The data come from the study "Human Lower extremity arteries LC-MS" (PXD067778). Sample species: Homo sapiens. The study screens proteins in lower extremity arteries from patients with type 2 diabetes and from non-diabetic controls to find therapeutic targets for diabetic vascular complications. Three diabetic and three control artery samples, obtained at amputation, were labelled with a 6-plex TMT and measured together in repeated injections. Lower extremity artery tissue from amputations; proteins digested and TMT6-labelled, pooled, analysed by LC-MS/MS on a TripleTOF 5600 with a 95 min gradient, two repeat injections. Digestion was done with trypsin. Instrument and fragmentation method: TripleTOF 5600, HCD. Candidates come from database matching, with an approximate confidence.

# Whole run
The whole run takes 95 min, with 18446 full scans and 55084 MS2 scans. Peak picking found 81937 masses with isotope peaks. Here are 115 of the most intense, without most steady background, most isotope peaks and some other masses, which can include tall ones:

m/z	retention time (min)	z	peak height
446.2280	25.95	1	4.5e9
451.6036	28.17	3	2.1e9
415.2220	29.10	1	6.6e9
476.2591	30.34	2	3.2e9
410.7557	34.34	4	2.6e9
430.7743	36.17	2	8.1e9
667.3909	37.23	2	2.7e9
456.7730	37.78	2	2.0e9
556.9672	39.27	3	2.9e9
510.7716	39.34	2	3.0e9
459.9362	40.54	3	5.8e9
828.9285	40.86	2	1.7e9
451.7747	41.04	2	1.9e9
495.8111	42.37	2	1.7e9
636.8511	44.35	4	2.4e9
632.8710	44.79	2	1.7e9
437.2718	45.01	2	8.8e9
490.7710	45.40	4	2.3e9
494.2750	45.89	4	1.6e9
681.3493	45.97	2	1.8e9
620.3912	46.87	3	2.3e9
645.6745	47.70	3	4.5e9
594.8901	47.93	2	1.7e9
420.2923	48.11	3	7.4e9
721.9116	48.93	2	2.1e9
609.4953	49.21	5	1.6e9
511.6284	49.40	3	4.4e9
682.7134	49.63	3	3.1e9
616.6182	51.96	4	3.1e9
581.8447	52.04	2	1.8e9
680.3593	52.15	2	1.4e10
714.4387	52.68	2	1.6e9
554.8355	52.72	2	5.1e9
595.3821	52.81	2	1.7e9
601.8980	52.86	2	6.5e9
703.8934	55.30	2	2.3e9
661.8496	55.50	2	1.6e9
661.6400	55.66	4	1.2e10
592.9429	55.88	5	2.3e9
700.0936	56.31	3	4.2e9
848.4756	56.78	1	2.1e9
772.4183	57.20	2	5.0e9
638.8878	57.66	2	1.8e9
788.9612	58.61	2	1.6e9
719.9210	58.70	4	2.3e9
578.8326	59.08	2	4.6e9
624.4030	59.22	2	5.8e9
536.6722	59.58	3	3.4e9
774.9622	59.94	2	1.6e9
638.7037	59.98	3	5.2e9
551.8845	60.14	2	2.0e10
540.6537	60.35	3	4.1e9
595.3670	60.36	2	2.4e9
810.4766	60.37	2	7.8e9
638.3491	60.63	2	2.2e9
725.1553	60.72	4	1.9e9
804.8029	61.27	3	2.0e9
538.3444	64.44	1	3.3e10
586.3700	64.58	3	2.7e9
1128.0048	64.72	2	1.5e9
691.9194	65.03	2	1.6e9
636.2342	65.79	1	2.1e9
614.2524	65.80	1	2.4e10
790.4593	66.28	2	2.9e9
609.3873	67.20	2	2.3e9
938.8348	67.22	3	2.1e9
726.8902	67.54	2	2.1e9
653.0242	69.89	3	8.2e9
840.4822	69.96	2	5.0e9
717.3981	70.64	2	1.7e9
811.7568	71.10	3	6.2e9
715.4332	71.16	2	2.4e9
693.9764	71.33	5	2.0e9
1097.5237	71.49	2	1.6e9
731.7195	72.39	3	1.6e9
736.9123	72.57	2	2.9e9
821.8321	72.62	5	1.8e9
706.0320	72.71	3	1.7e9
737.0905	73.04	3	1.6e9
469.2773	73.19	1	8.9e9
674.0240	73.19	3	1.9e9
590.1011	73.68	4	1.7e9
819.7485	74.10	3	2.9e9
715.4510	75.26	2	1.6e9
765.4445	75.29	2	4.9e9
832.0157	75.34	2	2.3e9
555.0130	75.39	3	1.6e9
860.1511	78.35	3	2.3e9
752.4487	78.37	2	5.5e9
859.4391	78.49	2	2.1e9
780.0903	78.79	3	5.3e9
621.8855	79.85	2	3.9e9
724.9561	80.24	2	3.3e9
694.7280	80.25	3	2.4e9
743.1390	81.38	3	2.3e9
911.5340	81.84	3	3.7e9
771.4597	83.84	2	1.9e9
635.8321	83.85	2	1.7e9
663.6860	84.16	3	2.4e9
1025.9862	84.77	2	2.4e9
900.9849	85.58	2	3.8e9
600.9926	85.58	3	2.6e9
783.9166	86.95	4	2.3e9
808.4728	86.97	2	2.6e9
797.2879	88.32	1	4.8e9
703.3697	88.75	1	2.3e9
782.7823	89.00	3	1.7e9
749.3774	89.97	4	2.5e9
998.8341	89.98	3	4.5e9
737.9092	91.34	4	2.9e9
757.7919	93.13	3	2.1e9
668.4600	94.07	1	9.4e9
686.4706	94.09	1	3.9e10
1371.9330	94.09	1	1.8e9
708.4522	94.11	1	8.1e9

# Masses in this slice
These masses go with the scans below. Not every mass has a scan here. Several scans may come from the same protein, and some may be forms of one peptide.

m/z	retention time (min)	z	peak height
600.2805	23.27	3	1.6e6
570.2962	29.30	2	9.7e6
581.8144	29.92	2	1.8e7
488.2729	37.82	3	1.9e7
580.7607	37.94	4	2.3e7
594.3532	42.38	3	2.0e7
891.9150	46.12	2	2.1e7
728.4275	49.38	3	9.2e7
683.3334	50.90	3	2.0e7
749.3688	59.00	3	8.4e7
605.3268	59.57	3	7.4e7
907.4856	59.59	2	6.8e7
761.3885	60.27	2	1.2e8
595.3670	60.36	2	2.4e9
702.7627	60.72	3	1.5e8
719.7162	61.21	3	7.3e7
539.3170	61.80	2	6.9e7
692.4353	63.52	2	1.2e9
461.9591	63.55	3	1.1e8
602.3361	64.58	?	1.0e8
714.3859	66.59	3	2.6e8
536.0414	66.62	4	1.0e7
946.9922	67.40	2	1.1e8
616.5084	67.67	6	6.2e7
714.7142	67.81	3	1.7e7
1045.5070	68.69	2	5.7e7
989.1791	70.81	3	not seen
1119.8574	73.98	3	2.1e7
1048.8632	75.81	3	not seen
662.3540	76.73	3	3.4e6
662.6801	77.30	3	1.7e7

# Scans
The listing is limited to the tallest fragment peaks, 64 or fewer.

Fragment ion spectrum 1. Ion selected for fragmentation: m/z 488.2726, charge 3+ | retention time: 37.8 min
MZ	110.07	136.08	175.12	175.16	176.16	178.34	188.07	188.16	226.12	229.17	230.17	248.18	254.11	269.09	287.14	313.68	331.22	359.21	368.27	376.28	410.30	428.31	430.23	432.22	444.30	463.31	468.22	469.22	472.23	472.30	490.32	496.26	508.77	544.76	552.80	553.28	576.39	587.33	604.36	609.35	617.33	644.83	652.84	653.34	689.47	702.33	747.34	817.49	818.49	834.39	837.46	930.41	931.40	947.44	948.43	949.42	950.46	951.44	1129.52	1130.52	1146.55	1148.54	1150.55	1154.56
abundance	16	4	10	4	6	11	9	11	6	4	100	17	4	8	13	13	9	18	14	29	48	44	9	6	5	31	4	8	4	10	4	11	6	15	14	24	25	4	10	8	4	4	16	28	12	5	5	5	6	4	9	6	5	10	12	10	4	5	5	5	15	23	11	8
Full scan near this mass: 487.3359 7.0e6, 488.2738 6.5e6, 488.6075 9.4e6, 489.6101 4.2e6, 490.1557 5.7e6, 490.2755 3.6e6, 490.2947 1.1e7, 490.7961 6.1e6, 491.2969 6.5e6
Ion assignments: 110.07 (Imm-H); 230.17 (tag ion); 331.22 (a1); 359.21 (b1); 376.28 (y1); 430.23 (b5++); 444.30 (a2); 472.30 (b2); 490.32 (y2); 496.26 (y6++); 552.80 (y7++); 587.33 (y3-NH3); 604.36 (y3); 609.35 (b3)
Putative peptide: (+229.16)-ELHLDNNK(+229.16) and a sodium ion in place of a proton (+21.982 Da), position not fixed by the fragments
How sure: very likely
Runners-up: n/a

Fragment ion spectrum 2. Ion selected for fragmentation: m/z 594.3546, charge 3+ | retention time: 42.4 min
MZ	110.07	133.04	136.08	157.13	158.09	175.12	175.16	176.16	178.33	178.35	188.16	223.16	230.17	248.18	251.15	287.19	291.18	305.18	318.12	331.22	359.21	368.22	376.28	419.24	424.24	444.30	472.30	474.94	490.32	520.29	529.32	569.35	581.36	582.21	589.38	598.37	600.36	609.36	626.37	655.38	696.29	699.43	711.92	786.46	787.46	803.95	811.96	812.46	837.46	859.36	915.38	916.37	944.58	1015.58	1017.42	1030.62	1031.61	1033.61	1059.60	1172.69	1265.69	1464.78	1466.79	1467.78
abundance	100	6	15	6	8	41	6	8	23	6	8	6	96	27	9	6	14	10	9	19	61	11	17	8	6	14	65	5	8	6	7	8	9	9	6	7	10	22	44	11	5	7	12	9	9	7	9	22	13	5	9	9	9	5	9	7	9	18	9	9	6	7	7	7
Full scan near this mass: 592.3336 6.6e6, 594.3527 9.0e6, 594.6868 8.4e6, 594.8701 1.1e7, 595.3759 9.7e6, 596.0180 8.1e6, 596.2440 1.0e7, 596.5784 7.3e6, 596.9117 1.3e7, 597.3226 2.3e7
Relative to scan 1, the neutral mass is about 318.25 Da heavier. Recurring here: scan 1's b1, b2 and b3. Shifted by that mass, divided by the ion's charge: scan 1's y6++ to 655.38 (y9++ here).
Ion assignments: 110.07 (Imm-H); 158.09 (y1-NH3); 175.12 (y1); 223.16 (int LH-CO); 230.17 (tag ion); 251.15 (int LH); 305.18 (b3++); 331.22 (a1); 359.21 (b1); 419.24 (b5++); 444.30 (a2); 472.30 (b2); 581.36 (a3); 609.36 (b3); 655.38 (y9++); 711.92 (b8++); 837.46 (b5); 944.58 (y6); 1059.60 (y7); 1172.69 (y8)
Putative peptide: (+229.16)-ELHLDNNK(+229.16)LAR
How sure: near certain
Runners-up: n/a
Likely also present: (+229.16)-GIEAVGGK(+229.16), charge 2, m/z 594.87; its peaks: 376.28 (y1); 490.32 (y3); 529.32 (b3); 589.38 (y4); 600.36 (b4); 699.43 (b5)

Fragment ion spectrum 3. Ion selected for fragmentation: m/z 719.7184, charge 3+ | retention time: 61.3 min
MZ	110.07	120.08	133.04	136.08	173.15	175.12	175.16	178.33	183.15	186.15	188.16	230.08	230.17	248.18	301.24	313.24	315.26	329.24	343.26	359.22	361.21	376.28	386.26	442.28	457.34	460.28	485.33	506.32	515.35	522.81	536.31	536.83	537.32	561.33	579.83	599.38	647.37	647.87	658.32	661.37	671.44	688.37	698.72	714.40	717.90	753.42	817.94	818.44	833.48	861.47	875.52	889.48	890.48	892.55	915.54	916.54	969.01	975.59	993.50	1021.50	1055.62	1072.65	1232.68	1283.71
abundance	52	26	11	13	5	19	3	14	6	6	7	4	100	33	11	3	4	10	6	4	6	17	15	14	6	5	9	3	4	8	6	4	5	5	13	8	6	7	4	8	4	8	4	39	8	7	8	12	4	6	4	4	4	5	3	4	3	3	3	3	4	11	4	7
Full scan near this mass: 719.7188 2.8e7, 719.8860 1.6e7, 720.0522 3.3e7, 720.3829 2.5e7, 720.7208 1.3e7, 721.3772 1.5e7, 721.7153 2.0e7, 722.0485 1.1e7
Ion assignments: 120.08 (Imm-F); 133.04 (Imm-C(cam)); 175.12 (y1); 230.17 (tag ion); 301.24 (a1); 329.24 (b1); 386.26 (b2); 457.34 (a3); 485.33 (b3); 515.35 (y2-NH3); 599.38 (b4); 671.44 (y4-NH3); 714.40 (b5); 833.48 (a6); 861.47 (b6); 875.52 (y6-NH3); 892.55 (y6); 993.50 (a7); 1021.50 (b7); 1072.65 (y8-CH4SO); 1232.68 (y9-CH4SO)
Putative peptide: (+229.16)-VGVNDFC(+57.02)PM(+15.99)GFGVK(+229.16)R
How sure: near certain
Runners-up: n/a

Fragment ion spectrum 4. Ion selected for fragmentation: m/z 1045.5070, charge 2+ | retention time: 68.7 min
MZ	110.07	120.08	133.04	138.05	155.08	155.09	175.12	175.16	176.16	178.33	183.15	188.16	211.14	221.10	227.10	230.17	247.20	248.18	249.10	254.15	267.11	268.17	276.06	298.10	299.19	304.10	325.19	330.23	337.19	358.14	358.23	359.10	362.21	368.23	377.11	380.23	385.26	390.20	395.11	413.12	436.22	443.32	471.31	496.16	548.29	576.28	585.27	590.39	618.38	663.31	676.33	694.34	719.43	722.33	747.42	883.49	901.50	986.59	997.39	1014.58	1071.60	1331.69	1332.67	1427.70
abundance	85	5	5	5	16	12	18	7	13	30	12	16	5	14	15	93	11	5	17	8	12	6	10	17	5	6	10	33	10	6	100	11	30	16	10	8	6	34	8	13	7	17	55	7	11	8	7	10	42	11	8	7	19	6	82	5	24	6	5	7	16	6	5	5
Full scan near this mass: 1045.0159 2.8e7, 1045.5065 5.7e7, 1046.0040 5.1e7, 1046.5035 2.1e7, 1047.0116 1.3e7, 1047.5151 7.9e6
Ion assignments: -
Putative peptide: no confident match

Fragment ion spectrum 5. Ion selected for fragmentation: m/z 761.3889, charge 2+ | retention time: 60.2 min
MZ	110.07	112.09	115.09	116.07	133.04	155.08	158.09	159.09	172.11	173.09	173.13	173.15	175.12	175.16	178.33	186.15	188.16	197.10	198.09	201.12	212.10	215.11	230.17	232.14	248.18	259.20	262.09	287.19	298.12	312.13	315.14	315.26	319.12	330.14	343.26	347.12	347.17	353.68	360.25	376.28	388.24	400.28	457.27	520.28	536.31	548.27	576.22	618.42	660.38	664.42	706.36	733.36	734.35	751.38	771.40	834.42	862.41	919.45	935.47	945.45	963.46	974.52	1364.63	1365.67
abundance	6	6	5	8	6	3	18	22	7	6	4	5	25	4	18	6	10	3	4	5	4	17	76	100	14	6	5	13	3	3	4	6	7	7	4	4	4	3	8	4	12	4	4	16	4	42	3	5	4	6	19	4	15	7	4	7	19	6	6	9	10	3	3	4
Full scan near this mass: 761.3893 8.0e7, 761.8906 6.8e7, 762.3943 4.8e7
Ion assignments: 112.09 (Imm-R-NH3); 133.04 (Imm-C(cam)); 158.09 (y1-NH3); 159.09 (Imm-W); 173.13 (int TV-CO); 175.12 (y1); 201.12 (int TV); 215.11 (y2-NH3); 230.17 (tag ion); 232.14 (y2); 259.20 (a1); 262.09 (int TC(+57.02)); 287.19 (b1); 315.14 (int WQ); 319.12 (int C(+57.02)W-CO); 330.14 (y3-NH3); 347.12 (int C(+57.02)W); 347.17 (y3); 360.25 (a2); 388.24 (b2); 520.28 (a3); 548.27 (b3); 660.38 (y6); 706.36 (a4); 734.35 (b4); 771.40 (y7-NH3); 834.42 (a5); 862.41 (b5); 935.47 (a6); 945.45 (b6-H2O); 963.46 (b6); 974.52 (y8)
Putative peptide: (+229.16)-GTC(+57.02)WQTVIDGR
How sure: near certain
Runners-up: n/a

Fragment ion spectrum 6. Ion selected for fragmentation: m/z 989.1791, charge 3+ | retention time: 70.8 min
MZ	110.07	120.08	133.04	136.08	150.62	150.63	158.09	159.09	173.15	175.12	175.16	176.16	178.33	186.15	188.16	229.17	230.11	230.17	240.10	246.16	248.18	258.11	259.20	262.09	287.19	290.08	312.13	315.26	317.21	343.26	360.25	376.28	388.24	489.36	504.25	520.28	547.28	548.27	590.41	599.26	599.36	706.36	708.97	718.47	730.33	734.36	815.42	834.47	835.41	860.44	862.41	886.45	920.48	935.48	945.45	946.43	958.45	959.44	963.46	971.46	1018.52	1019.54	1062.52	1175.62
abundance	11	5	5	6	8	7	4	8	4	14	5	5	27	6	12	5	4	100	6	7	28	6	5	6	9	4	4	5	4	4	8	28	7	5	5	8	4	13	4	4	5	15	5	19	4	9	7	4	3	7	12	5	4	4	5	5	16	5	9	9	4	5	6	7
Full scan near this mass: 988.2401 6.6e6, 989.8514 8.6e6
Compared with scan 5, this peptide measures about 1443.75 Da heavier. Recurring here: scan 5's b1, b2, b3, b4, b5 and b6.
Ion assignments: 133.04 (Imm-C(cam)); 159.09 (Imm-W); 230.11 (int GAT); 230.17 (tag ion); 259.20 (a1); 287.19 (b1); 360.25 (a2); 376.28 (y1); 388.24 (b2); 489.36 (y2); 520.28 (a3); 548.27 (b3); 590.41 (y3); 706.36 (a4); 718.47 (y5); 734.36 (b4); 862.41 (b5); 945.45 (b6-H2O); 946.43 (b6-NH3); 963.46 (b6); 1062.52 (b7); 1175.62 (b8)
Putative peptide: (+229.16)-GTC(+57.02)WQTVIDGRC(+57.02)EININ(+0.98)GATLK(+229.16)
How sure: very likely
Runners-up: (+229.16)-GTC(+57.02)WQTVIDGRC(+57.02)EIN(+0.98)INGATLK(+229.16) - long shot

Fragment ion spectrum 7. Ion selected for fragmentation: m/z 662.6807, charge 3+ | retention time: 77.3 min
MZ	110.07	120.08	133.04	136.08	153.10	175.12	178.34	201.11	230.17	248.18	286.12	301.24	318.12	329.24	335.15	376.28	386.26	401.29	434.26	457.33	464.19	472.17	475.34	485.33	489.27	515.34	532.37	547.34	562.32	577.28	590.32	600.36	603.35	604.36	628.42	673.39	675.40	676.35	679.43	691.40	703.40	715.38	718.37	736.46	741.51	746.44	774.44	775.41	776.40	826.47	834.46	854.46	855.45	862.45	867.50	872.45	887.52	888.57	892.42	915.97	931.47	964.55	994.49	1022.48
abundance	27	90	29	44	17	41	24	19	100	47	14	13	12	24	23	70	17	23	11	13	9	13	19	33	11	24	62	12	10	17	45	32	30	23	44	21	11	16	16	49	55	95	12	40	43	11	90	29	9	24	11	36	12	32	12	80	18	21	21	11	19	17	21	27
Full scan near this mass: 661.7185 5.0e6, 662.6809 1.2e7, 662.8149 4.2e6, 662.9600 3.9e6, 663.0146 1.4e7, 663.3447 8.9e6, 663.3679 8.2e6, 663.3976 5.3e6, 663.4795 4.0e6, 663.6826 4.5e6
Compared with scan 3, the neutral mass is about 171.11 Da lighter. The peaks in common include that scan's b1, b2 and b3.
Ion assignments: 120.08 (Imm-F); 133.04 (Imm-C(cam)); 230.17 (tag ion); 286.12 (int PMG); 301.24 (a1); 329.24 (b1); 376.28 (y1); 386.26 (b2); 457.33 (a3); 475.34 (y2); 485.33 (b3); 515.34 (y3-NH3); 532.37 (y3); 600.36 (b4); 679.43 (y4); 715.38 (b5); 736.46 (y5); 834.46 (a6); 862.45 (b6); 867.50 (y6); 964.55 (y7); 994.49 (a7); 1022.48 (b7)
Putative peptide: (+229.16)-VGVN(+0.98)DFC(+57.02)PMGFGVK(+229.16)
How sure: near certain
Runners-up: n/a

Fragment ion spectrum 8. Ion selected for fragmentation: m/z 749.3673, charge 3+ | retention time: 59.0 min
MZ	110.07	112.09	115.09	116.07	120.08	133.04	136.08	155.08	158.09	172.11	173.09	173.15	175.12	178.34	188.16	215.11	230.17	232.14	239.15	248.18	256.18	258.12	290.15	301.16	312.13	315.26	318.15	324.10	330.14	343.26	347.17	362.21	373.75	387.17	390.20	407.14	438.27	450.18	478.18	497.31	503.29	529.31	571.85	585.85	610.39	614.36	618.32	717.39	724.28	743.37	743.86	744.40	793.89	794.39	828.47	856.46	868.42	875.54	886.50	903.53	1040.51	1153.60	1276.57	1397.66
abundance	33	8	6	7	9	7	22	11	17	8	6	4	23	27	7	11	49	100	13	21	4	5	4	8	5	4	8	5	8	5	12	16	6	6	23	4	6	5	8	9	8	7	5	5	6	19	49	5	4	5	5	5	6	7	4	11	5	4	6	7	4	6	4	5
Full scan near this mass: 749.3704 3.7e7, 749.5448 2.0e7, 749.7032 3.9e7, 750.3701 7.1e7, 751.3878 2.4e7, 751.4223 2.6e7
Ion assignments: 112.09 (Imm-R-NH3); 133.04 (Imm-C(cam)); 136.08 (Imm-Y); 155.08 (int PG); 158.09 (y1-NH3); 173.09 (int TA); 175.12 (y1); 215.11 (y2-NH3); 230.17 (tag ion); 232.14 (y2); 256.18 (int VR); 318.15 (int PGY); 324.10 (int YC(+57.02)); 330.14 (y3-NH3); 347.17 (y3); 362.21 (a1); 390.20 (b1); 478.18 (int PGYC(+57.02)); 503.29 (b2); 618.32 (b3); 717.39 (b4); 743.37 (parent-H2O+++); 856.46 (b5-NH3); 1276.57 (y11)
Putative peptide: (+229.16)-C(+57.02)IDVRPGYC(+57.02)YTALTN(+0.98)GR
How sure: near certain
Runners-up: n/a

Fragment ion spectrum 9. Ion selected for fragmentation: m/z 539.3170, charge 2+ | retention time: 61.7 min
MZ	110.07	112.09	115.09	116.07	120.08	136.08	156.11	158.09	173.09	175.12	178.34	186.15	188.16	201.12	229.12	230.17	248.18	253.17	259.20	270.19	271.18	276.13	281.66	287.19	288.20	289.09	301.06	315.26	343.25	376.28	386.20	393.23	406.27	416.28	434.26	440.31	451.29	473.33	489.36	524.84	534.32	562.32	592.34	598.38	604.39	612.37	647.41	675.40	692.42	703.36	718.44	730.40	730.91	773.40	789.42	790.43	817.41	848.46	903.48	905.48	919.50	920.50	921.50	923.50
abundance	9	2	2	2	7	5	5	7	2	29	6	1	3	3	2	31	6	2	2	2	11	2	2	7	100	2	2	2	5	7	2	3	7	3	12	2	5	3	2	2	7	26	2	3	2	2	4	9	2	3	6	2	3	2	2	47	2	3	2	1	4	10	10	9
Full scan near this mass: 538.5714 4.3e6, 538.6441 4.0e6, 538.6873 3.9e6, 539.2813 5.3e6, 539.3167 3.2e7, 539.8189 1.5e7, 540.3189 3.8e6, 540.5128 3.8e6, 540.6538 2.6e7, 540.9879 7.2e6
Ion assignments: 112.09 (Imm-R-NH3); 120.08 (Imm-F); 158.09 (y1-NH3); 175.12 (y1); 201.12 (int LD-CO); 229.12 (int LD); 230.17 (tag ion); 259.20 (a1); 270.19 (y2-H2O); 271.18 (y2-NH3); 276.13 (int FQ); 287.19 (b1); 288.20 (y2); 386.20 (y3-NH3); 406.27 (a2); 434.26 (b2); 534.32 (a3); 562.32 (b3); 647.41 (a4); 675.40 (b4); 773.40 (b5-NH3); 790.43 (b5)
Putative peptide: (+229.16)-GFQLDLR
How sure: near certain
Runners-up: n/a

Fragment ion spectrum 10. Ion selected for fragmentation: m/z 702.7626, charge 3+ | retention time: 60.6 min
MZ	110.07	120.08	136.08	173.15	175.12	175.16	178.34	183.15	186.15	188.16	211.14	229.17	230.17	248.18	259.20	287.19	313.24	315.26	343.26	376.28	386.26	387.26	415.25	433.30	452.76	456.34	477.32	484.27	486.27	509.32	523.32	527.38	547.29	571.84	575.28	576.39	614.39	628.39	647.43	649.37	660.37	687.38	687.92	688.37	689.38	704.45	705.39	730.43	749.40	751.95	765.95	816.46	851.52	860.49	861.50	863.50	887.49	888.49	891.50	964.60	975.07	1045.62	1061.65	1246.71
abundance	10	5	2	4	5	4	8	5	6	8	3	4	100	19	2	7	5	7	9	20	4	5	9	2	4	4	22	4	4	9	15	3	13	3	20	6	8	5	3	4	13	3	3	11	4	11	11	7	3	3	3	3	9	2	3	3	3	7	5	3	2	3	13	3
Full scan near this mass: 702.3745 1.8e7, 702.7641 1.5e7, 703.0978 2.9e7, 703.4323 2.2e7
Ion assignments: 120.08 (Imm-F); 230.17 (tag ion); 259.20 (a1); 287.19 (b1); 376.28 (y1); 387.26 (a2); 415.25 (b2); 477.32 (y2); 486.27 (int PLFGA); 523.32 (b5++); 547.29 (a3); 571.84 (b6++); 575.28 (b3); 576.39 (y3); 628.39 (b7++); 647.43 (y4); 660.37 (a4); 688.37 (b4); 704.45 (y5); 730.43 (b9++); 765.95 (b10++); 851.52 (y6); 964.60 (y7); 1045.62 (b5); 1061.65 (y8)
Putative peptide: (+229.16)-GQC(+57.02)IK(+229.16)PLFGAVTK(+229.16)
How sure: near certain
Runners-up: n/a

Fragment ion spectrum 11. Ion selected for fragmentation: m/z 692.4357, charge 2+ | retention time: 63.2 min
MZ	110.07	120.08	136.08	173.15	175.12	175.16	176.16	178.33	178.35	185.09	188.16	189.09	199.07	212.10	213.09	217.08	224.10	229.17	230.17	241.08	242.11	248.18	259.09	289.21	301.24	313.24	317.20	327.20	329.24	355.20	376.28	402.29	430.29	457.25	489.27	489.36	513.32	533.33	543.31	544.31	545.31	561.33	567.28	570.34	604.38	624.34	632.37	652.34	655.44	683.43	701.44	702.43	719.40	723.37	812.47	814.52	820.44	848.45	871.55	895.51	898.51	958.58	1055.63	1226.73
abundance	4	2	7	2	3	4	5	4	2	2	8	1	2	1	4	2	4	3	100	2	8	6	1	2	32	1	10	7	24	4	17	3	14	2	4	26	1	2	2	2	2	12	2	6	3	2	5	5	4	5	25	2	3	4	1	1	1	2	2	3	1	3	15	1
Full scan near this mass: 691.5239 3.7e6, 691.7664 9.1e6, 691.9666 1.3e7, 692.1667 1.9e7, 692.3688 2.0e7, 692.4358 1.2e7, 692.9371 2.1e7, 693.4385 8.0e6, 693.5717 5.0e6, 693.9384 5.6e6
Ion assignments: 224.10 (int PSG-H2O); 230.17 (tag ion); 242.11 (int PSG); 301.24 (a1); 329.24 (b1); 355.20 (int PSGL); 376.28 (y1); 489.36 (y2); 513.32 (b3); 567.28 (int PSGLPD); 570.34 (b4); 604.38 (y3); 655.44 (a5); 683.43 (b5); 701.44 (y4); 814.52 (y5); 871.55 (y6); 895.51 (b7); 958.58 (y7); 1055.63 (y8)
Putative peptide: (+229.16)-VPSGLPDLK(+229.16)
How sure: near certain
Runners-up: n/a

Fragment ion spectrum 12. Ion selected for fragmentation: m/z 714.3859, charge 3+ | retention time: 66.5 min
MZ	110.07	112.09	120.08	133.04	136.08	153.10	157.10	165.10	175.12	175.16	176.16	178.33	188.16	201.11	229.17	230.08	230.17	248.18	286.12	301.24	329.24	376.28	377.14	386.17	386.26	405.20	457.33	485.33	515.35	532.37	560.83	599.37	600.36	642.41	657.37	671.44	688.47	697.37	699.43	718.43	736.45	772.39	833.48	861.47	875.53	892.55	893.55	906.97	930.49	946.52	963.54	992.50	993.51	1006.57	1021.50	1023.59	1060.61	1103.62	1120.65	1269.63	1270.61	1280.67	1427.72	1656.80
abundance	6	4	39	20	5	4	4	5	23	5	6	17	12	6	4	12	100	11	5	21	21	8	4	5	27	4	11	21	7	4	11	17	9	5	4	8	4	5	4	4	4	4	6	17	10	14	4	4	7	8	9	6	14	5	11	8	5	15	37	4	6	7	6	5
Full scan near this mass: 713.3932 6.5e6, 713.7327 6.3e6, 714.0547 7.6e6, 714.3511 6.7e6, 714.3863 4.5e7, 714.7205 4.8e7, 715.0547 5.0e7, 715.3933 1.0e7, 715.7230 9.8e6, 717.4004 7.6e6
Against scan 3, this peptide measures about 16.00 Da lighter. The peaks in common include scan 3's b1, b2, b3, b4, b6, b7, y1 and y6.
Ion assignments: 112.09 (Imm-R-NH3); 120.08 (Imm-F); 133.04 (Imm-C(cam)); 157.10 (int GV); 175.12 (y1); 230.08 (int ND); 230.17 (tag ion); 286.12 (int PMG); 301.24 (a1); 329.24 (b1); 377.14 (int NDF); 386.17 (int GVND); 386.26 (b2); 457.33 (a3); 485.33 (b3); 515.35 (y2-NH3); 532.37 (y2); 560.83 (y8++); 599.37 (b4); 671.44 (y4-NH3); 688.47 (y4); 697.37 (b5-NH3); 833.48 (a6); 861.47 (b6); 875.53 (y6-NH3); 892.55 (y6); 906.97 (y14++); 993.51 (a7); 1006.57 (y7-NH3); 1021.50 (b7); 1023.59 (y7); 1103.62 (y8-NH3); 1120.65 (y8); 1280.67 (y9); 1656.80 (y12)
Putative peptide: (+229.16)-VGVNDFC(+57.02)PMGFGVK(+229.16)R
How sure: near certain
Runners-up: n/a

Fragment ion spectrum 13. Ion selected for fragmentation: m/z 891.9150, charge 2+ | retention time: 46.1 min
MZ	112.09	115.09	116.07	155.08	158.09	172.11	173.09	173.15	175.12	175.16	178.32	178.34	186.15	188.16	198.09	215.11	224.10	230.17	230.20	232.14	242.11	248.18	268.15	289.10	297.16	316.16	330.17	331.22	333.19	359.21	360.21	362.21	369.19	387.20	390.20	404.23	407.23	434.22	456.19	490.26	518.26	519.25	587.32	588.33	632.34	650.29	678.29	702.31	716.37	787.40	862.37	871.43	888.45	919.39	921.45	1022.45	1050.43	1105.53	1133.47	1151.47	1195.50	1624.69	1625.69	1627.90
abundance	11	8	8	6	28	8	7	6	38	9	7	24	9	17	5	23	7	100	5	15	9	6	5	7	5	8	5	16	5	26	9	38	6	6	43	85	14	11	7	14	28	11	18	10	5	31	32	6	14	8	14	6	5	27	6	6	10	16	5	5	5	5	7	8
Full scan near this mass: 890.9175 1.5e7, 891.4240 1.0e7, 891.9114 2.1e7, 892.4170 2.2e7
Ion assignments: 112.09 (Imm-R-NH3); 155.08 (int AT-H2O); 158.09 (y1-NH3); 173.09 (int AT); 175.12 (y1); 215.11 (y2-NH3); 224.10 (int PSG-H2O); 230.17 (tag ion); 232.14 (y2); 242.11 (int PSG); 289.10 (int QC(+57.02)); 316.16 (y3-NH3); 330.17 (int TLD); 333.19 (y3); 362.21 (a1); 387.20 (y4-NH3); 390.20 (b1); 404.23 (y4); 490.26 (a2); 518.26 (b2); 519.25 (y5); 632.34 (y6); 650.29 (a3); 678.29 (b3); 862.37 (b5); 919.39 (b6); 921.45 (y9); 1022.45 (a7); 1050.43 (b7); 1105.53 (y11); 1133.47 (b8-H2O)
Putative peptide: (+229.16)-C(+57.02)QC(+57.02)PSGMTLDATGR
How sure: near certain
Runners-up: n/a
Likely also present: (+229.16)-ELDEATESNEAMGR, charge 2, m/z 890.92; its peaks: 434.22 (y4); 716.37 (b4); 787.40 (b5); 888.45 (b6)

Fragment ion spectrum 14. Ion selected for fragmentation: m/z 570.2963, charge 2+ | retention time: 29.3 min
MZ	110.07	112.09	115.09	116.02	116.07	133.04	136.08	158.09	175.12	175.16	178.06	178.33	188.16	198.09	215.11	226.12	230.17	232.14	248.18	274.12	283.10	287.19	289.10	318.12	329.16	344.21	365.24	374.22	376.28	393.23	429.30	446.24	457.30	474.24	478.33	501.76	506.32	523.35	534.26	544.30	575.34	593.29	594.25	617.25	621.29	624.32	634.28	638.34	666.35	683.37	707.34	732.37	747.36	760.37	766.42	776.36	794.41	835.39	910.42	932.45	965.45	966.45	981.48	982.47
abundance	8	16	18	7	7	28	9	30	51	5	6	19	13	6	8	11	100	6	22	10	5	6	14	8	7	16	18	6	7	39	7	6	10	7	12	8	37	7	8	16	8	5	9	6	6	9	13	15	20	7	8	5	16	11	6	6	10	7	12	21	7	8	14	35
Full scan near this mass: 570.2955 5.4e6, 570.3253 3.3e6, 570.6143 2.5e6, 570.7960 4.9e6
Ion assignments: 112.09 (Imm-R-NH3); 133.04 (Imm-C(cam)); 136.08 (Imm-Y); 158.09 (y1-NH3); 175.12 (y1); 215.11 (y2-NH3); 230.17 (tag ion); 232.14 (y2); 329.16 (y3-NH3); 365.24 (a1); 393.23 (b1); 474.24 (y4); 478.33 (a2); 506.32 (b2); 617.25 (y5-NH3); 634.28 (y5); 666.35 (b3); 747.36 (y6); 766.42 (a4); 794.41 (b4)
Putative peptide: (+229.16)-YLC(+57.02)QNGR
How sure: near certain
Runners-up: n/a

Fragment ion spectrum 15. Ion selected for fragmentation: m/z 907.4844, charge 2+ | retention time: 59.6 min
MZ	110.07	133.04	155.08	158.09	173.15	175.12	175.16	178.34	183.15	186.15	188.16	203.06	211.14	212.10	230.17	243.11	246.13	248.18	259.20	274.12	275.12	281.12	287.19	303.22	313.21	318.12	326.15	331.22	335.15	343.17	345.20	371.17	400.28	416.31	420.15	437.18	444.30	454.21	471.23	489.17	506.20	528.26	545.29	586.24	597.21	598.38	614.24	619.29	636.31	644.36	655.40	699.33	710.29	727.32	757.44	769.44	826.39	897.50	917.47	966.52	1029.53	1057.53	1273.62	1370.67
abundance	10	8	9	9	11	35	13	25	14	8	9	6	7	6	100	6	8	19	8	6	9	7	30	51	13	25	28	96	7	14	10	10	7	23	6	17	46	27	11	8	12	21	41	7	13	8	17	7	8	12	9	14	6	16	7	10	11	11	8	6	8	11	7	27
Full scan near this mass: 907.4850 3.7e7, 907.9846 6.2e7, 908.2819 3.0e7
Ion assignments: 133.04 (Imm-C(cam)); 155.08 (int PG); 158.09 (y1-NH3); 175.12 (y1); 183.15 (int LP-CO); 211.14 (int LP); 212.10 (int PGG); 230.17 (tag ion); 243.11 (int NQ); 246.13 (int C(+57.02)I-CO); 274.12 (int C(+57.02)I); 303.22 (a1); 318.12 (y2-NH3); 326.15 (int PGGN); 331.22 (b1); 335.15 (y2); 371.17 (int PIC(+57.02)); 416.31 (a2); 444.30 (b2); 454.21 (int PGGNQ); 528.26 (y4-NH3); 545.29 (y4); 598.38 (b4); 614.24 (int PGGNQC(+57.02)); 644.36 (y5); 655.40 (b5); 757.44 (y6); 769.44 (b6); 897.50 (b7); 917.47 (y7); 1029.53 (a8); 1057.53 (b8); 1273.62 (y11); 1370.67 (y12)
Putative peptide: (+229.16)-TLPGGNQC(+57.02)IVPIC(+57.02)R
How sure: near certain
Runners-up: n/a

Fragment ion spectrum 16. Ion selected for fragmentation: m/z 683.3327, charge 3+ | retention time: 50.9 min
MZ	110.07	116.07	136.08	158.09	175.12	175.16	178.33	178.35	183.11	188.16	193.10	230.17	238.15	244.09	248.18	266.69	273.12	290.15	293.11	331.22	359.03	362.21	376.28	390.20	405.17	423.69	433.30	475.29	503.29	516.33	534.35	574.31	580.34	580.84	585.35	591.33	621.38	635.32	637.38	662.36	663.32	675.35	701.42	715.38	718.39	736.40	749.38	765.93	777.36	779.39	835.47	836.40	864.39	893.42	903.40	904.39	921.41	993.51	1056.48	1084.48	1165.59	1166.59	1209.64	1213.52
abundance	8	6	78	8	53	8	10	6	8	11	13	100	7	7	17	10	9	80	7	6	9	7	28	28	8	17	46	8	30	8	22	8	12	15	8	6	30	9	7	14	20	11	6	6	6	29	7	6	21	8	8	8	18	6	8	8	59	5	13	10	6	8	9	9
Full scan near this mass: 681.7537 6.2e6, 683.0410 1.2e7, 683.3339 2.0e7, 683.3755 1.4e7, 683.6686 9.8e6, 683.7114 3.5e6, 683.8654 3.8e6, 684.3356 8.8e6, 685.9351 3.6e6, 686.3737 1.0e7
Ion assignments: 136.08 (Imm-Y); 230.17 (tag ion); 293.11 (int YE); 362.21 (a1); 376.28 (y1); 390.20 (b1); 433.30 (y2); 475.29 (a2); 503.29 (b2); 516.33 (y3-H2O); 534.35 (y3); 621.38 (y4); 635.32 (a3); 663.32 (b3); 718.39 (y5-H2O); 736.40 (y5); 777.36 (b4); 835.47 (y6); 864.39 (b5); 893.42 (a6); 903.40 (b6-H2O); 904.39 (b6-NH3); 921.41 (b6); 1056.48 (a7); 1084.48 (b7); 1166.59 (y9-H2O); 1213.52 (b8)
Putative peptide: (+229.16)-C(+57.02)IC(+57.02)NSGYEVDSTGK(+229.16)
How sure: near certain
Runners-up: n/a

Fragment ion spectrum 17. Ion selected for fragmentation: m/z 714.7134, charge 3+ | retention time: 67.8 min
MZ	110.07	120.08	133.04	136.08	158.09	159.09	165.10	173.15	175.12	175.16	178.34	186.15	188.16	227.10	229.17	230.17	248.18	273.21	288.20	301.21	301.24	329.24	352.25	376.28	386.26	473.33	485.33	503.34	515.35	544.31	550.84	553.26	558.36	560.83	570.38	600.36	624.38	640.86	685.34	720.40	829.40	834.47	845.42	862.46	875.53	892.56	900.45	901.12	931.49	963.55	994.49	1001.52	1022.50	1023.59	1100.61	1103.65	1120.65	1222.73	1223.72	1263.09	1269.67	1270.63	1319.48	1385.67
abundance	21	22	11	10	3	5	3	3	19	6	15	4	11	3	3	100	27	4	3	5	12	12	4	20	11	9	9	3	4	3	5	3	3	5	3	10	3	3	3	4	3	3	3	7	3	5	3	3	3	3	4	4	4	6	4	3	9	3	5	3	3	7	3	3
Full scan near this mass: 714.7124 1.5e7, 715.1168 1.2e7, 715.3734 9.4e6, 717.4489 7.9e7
Against scan 12, the neutral mass is about 0.98 Da heavier. Shared peaks include that scan's b1, b2, b3, y1, y6, y7, y8 and y8++. Moved by the same mass: scan 12's b4 to 600.36, b6 to 862.46.
Ion assignments: 120.08 (Imm-F); 133.04 (Imm-C(cam)); 158.09 (y1-NH3); 175.12 (y1); 230.17 (tag ion); 301.24 (a1); 329.24 (b1); 386.26 (b2); 485.33 (b3); 515.35 (y2-NH3); 560.83 (y8++); 600.36 (b4); 829.40 (y12++); 845.42 (b6-NH3); 862.46 (b6); 875.53 (y6-NH3); 892.56 (y6); 1023.59 (y7); 1120.65 (y8)
Putative peptide: (+229.16)-VGVN(+0.98)DFC(+57.02)PMGFGVK(+229.16)R
How sure: near certain
Runners-up: n/a

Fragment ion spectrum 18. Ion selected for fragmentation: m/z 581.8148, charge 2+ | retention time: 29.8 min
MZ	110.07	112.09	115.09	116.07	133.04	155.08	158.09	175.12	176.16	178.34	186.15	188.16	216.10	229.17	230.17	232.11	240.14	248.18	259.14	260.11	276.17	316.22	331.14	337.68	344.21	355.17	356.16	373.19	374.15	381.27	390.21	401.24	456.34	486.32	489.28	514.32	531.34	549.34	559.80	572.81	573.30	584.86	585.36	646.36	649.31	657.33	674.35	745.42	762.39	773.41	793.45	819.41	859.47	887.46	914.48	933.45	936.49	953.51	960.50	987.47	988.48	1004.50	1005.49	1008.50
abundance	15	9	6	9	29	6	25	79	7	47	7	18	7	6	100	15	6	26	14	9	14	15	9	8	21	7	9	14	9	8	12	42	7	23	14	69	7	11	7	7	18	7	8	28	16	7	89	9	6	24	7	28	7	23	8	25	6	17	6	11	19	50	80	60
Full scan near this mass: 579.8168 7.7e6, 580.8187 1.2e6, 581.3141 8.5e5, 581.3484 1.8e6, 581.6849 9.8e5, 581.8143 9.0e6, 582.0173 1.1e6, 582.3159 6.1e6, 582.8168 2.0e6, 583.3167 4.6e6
Ion assignments: 112.09 (Imm-R-NH3); 133.04 (Imm-C(cam)); 158.09 (y1-NH3); 175.12 (y1); 216.10 (int NT); 230.17 (tag ion); 232.11 (int C(+57.02)V-CO); 259.14 (y2-NH3); 260.11 (int C(+57.02)V); 276.17 (y2); 316.22 (a1); 331.14 (int GLC(+57.02)); 344.21 (b1); 373.19 (y3-NH3); 374.15 (int C(+57.02)VN); 390.21 (y3); 401.24 (b2); 486.32 (a3); 489.28 (y4); 514.32 (b3); 572.81 (parent-H2O++); 573.30 (parent-NH3++); 646.36 (a4); 649.31 (y5); 657.33 (b4-NH3); 674.35 (b4); 745.42 (a5); 762.39 (y6); 773.41 (b5); 819.41 (y7); 859.47 (a6); 887.46 (b6)
Putative peptide: (+229.16)-NGLC(+57.02)VNTR
How sure: near certain
Runners-up: n/a

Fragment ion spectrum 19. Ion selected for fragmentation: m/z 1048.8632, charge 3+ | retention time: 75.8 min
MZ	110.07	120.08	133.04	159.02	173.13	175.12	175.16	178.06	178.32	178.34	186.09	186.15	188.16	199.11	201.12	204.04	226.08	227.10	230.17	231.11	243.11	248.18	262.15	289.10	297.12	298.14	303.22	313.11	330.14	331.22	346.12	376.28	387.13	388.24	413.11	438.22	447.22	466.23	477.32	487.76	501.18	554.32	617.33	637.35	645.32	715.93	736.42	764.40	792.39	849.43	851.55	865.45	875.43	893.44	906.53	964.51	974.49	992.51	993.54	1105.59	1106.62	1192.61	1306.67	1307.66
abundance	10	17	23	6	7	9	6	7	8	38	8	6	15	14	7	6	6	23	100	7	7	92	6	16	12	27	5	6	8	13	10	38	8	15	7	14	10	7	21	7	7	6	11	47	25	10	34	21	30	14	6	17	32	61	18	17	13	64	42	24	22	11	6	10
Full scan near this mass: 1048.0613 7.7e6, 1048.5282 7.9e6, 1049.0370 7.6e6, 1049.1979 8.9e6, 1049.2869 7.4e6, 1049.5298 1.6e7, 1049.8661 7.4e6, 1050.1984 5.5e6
Ion assignments: 120.08 (Imm-F); 133.04 (Imm-C(cam)); 230.17 (tag ion); 303.22 (a1); 330.14 (int SNQ); 331.22 (b1); 346.12 (int C(+57.02)QG); 376.28 (y1); 388.24 (b2); 477.32 (y2); 617.33 (a4); 637.35 (y3); 645.32 (b4); 736.42 (y4); 764.40 (a5); 792.39 (b5); 865.45 (a6); 875.43 (b6-H2O); 893.44 (b6); 906.53 (y6); 964.51 (a7); 974.49 (b7-H2O); 992.51 (b7); 1105.59 (b8); 1192.61 (b9); 1306.67 (b10); 1307.66 (b10 isotope)
Putative peptide: (+229.16)-TGPC(+57.02)FTVISNQMC(+57.02)QGQLSGIVC(+57.02)TK(+229.16)
How sure: near certain
Runners-up: n/a

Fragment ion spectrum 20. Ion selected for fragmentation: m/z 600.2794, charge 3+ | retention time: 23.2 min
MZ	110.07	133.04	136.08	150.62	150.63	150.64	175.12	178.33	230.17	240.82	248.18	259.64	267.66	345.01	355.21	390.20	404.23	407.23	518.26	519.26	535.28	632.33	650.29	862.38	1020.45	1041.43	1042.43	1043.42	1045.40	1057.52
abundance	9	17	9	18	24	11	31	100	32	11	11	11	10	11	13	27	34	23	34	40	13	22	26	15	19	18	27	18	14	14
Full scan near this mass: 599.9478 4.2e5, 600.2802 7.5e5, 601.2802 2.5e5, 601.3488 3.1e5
Compared with scan 13, the neutral mass is about 16.00 Da heavier. Recurring here: that scan's b1, b2, b5, y1, y4, y5 and y6.
Ion assignments: 133.04 (Imm-C(cam)); 175.12 (y1); 230.17 (tag ion); 390.20 (b1); 404.23 (y4); 518.26 (b2); 519.26 (y5); 632.33 (y6); 650.29 (a3); 862.38 (b5)
Putative peptide: (+229.16)-C(+57.02)QC(+57.02)PSGM(+15.99)TLDATGR
How sure: very likely
Runners-up: n/a

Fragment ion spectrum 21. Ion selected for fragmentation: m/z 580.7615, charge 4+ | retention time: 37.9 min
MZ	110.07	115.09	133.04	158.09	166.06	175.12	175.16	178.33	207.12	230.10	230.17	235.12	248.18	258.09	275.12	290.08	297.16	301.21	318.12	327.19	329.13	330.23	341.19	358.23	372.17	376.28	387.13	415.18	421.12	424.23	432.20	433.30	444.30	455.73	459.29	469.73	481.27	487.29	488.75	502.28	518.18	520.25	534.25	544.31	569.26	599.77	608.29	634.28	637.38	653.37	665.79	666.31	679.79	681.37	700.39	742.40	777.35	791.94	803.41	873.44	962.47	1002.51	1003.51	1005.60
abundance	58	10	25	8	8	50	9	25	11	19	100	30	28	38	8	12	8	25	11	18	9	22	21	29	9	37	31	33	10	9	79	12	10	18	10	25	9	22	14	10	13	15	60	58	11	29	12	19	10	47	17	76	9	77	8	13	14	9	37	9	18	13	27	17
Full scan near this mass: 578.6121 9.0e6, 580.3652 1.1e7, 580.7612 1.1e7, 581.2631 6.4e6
Ion assignments: 110.07 (Imm-H); 133.04 (Imm-C(cam)); 158.09 (y1-NH3); 175.12 (y1); 207.12 (int HP-CO); 230.10 (int PC(+57.02)-CO); 230.17 (tag ion); 235.12 (int HP); 258.09 (int PC(+57.02)); 290.08 (int C(+57.02)E); 297.16 (int PAQ); 301.21 (b1); 318.12 (y2-NH3); 329.13 (int C(+57.02)PA); 341.19 (b4++); 387.13 (int PC(+57.02)E); 415.18 (y3-NH3); 421.12 (int C(+57.02)EM); 432.20 (y3); 459.29 (a2); 469.73 (b6++); 487.29 (b2); 518.18 (int PC(+57.02)EM); 534.25 (b7++); 544.31 (b3); 569.26 (y4); 599.77 (b8++); 653.37 (a4); 666.31 (y5); 679.79 (b9++); 681.37 (b4); 777.35 (y6-NH3); 962.47 (y8)
Putative peptide: (+229.16)-AWGHPC(+57.02)EMC(+57.02)PAQPHPC(+57.02)R
How sure: near certain
Runners-up: n/a

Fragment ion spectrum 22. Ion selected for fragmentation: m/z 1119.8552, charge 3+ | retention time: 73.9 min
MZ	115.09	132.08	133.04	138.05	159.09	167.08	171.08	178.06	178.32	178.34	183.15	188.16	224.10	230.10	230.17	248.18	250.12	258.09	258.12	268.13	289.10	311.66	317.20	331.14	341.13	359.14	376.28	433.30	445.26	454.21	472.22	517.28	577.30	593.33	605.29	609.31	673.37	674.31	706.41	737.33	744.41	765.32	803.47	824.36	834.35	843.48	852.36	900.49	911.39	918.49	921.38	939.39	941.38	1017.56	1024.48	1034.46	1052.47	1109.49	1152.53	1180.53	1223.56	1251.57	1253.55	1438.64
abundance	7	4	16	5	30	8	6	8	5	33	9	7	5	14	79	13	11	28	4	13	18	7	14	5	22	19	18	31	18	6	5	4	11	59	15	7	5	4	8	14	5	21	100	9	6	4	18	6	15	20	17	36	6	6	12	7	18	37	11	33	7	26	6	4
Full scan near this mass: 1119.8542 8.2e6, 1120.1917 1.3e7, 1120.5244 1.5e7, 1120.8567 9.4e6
Ion assignments: 133.04 (Imm-C(cam)); 159.09 (Imm-W); 230.10 (int PC(+57.02)-CO); 230.17 (tag ion); 258.09 (int PC(+57.02)); 258.12 (int AW); 289.10 (int QC(+57.02)); 317.20 (b1); 331.14 (int WGS); 341.13 (int PC(+57.02)T-H2O); 359.14 (int PC(+57.02)T); 376.28 (y1); 433.30 (y2); 445.26 (b2); 472.22 (int PC(+57.02)TL); 577.30 (a3); 593.33 (y3); 605.29 (b3); 706.41 (y4); 737.33 (a4); 765.32 (b4); 803.47 (y5); 824.36 (a5); 834.35 (b5-H2O); 852.36 (b5); 900.49 (y6-H2O); 911.39 (a6); 918.49 (y6); 921.38 (b6-H2O); 939.39 (b6); 1017.56 (y7); 1024.48 (a7); 1034.46 (b7-H2O); 1052.47 (b7); 1109.49 (b8); 1152.53 (a9); 1180.53 (b9); 1251.57 (b10)
Putative peptide: (+229.16)-SQC(+57.02)C(+57.02)SSLGAAWGSPC(+57.02)TLC(+57.02)QVDPIC(+57.02)GK(+229.16)
How sure: near certain
Runners-up: n/a

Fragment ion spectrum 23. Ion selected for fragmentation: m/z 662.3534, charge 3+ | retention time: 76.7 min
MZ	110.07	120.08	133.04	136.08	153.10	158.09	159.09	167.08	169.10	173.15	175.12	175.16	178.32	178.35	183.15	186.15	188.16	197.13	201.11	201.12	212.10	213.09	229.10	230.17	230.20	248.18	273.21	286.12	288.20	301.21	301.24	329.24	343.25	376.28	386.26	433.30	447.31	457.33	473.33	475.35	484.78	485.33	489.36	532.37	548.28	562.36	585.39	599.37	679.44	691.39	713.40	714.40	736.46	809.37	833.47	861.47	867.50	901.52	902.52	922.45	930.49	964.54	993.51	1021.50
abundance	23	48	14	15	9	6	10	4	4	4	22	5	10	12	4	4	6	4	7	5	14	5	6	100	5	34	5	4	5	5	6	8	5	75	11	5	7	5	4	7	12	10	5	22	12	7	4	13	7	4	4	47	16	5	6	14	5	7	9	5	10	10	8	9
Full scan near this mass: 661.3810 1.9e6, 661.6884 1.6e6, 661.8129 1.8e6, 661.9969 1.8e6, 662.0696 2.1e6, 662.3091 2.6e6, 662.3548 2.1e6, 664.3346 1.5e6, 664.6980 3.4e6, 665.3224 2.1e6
Against scan 7, the neutral mass is about 0.98 Da lighter. Recurring here: scan 7's b3, y1, y2, y3, y4, y5, y6 and y7. Shifted by that mass: that scan's b4 to 599.37, b5 to 714.40, b6 to 861.47, b7 to 1021.50.
Ion assignments: 120.08 (Imm-F); 133.04 (Imm-C(cam)); 230.17 (tag ion); 286.12 (int PMG); 301.24 (a1); 329.24 (b1); 376.28 (y1); 386.26 (b2); 457.33 (a3); 475.35 (y2); 485.33 (b3); 532.37 (y3); 599.37 (b4); 679.44 (y4); 714.40 (b5); 736.46 (y5); 833.47 (a6); 861.47 (b6); 867.50 (y6); 964.54 (y7); 993.51 (a7); 1021.50 (b7)
Putative peptide: (+229.16)-VGVNDFC(+57.02)PMGFGVK(+229.16)
How sure: near certain
Runners-up: n/a

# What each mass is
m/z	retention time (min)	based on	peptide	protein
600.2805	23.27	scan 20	(+229.16)-C(+57.02)QC(+57.02)PSGM(+15.99)TLDATGR	FBN1
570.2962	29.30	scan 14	(+229.16)-YLC(+57.02)QNGR	FBN1
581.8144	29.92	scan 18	(+229.16)-NGLC(+57.02)VNTR	FBN1
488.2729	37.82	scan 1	(+229.16)-ELHLDNNK(+229.16), carrying a sodium ion in place of a proton (+21.982 Da) at an undetermined site	BGN (or a close relative)
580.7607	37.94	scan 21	(+229.16)-AWGHPC(+57.02)EMC(+57.02)PAQPHPC(+57.02)R	FBN1
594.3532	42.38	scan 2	(+229.16)-ELHLDNNK(+229.16)LAR	BGN
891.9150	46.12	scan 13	(+229.16)-C(+57.02)QC(+57.02)PSGMTLDATGR	FBN1
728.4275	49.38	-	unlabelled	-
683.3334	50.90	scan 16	(+229.16)-C(+57.02)IC(+57.02)NSGYEVDSTGK(+229.16)	FBN1
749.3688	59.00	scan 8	(+229.16)-C(+57.02)IDVRPGYC(+57.02)YTALTN(+0.98)GR	FBN1
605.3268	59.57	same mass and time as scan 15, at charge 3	(+229.16)-TLPGGNQC(+57.02)IVPIC(+57.02)R	FBN1 (or a close relative)
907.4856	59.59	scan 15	(+229.16)-TLPGGNQC(+57.02)IVPIC(+57.02)R	FBN1 (or a close relative)
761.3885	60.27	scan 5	(+229.16)-GTC(+57.02)WQTVIDGR	FBN1
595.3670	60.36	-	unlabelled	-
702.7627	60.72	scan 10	(+229.16)-GQC(+57.02)IK(+229.16)PLFGAVTK(+229.16)	FBN1
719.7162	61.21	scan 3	(+229.16)-VGVNDFC(+57.02)PM(+15.99)GFGVK(+229.16)R	BGN
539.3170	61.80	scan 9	(+229.16)-GFQLDLR	FBN1
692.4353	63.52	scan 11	(+229.16)-VPSGLPDLK(+229.16)	BGN
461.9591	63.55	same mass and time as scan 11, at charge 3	(+229.16)-VPSGLPDLK(+229.16)	BGN
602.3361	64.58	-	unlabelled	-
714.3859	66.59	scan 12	(+229.16)-VGVNDFC(+57.02)PMGFGVK(+229.16)R	BGN
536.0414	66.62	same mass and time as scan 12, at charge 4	(+229.16)-VGVNDFC(+57.02)PMGFGVK(+229.16)R	BGN
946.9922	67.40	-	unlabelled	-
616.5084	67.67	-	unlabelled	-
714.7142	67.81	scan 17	(+229.16)-VGVN(+0.98)DFC(+57.02)PMGFGVK(+229.16)R	BGN
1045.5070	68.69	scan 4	unlabelled	-
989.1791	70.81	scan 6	(+229.16)-GTC(+57.02)WQTVIDGRC(+57.02)EININ(+0.98)GATLK(+229.16)	FBN1
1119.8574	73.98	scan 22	(+229.16)-SQC(+57.02)C(+57.02)SSLGAAWGSPC(+57.02)TLC(+57.02)QVDPIC(+57.02)GK(+229.16)	FBN1
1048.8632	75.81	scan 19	(+229.16)-TGPC(+57.02)FTVISNQMC(+57.02)QGQLSGIVC(+57.02)TK(+229.16)	FBN1
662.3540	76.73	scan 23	(+229.16)-VGVNDFC(+57.02)PMGFGVK(+229.16)	BGN
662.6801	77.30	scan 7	(+229.16)-VGVN(+0.98)DFC(+57.02)PMGFGVK(+229.16)	BGN

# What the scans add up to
- Scans 1, 2, 3, 7, 11, 12, 17 and 23: 5 peptides of Biglycan (BGN, P21810). These scans cover residues 281-300 and 315-329 of its 368 residues. 1 of the peptides could also come from a close relative.
- Scans 5, 6, 8, 9, 10, 13, 14, 15, 16, 18, 19, 20, 21 and 22: 13 peptides of Fibrillin-1 (FBN1, P35555). These scans cover residues 73-86, 183-206, 216-232, 328-344, 458-464, 479-485, 668-680, 748-761, 851-898, 923-930 and 935-948 of its 2871 residues. 1 of the peptides could also come from a close relative.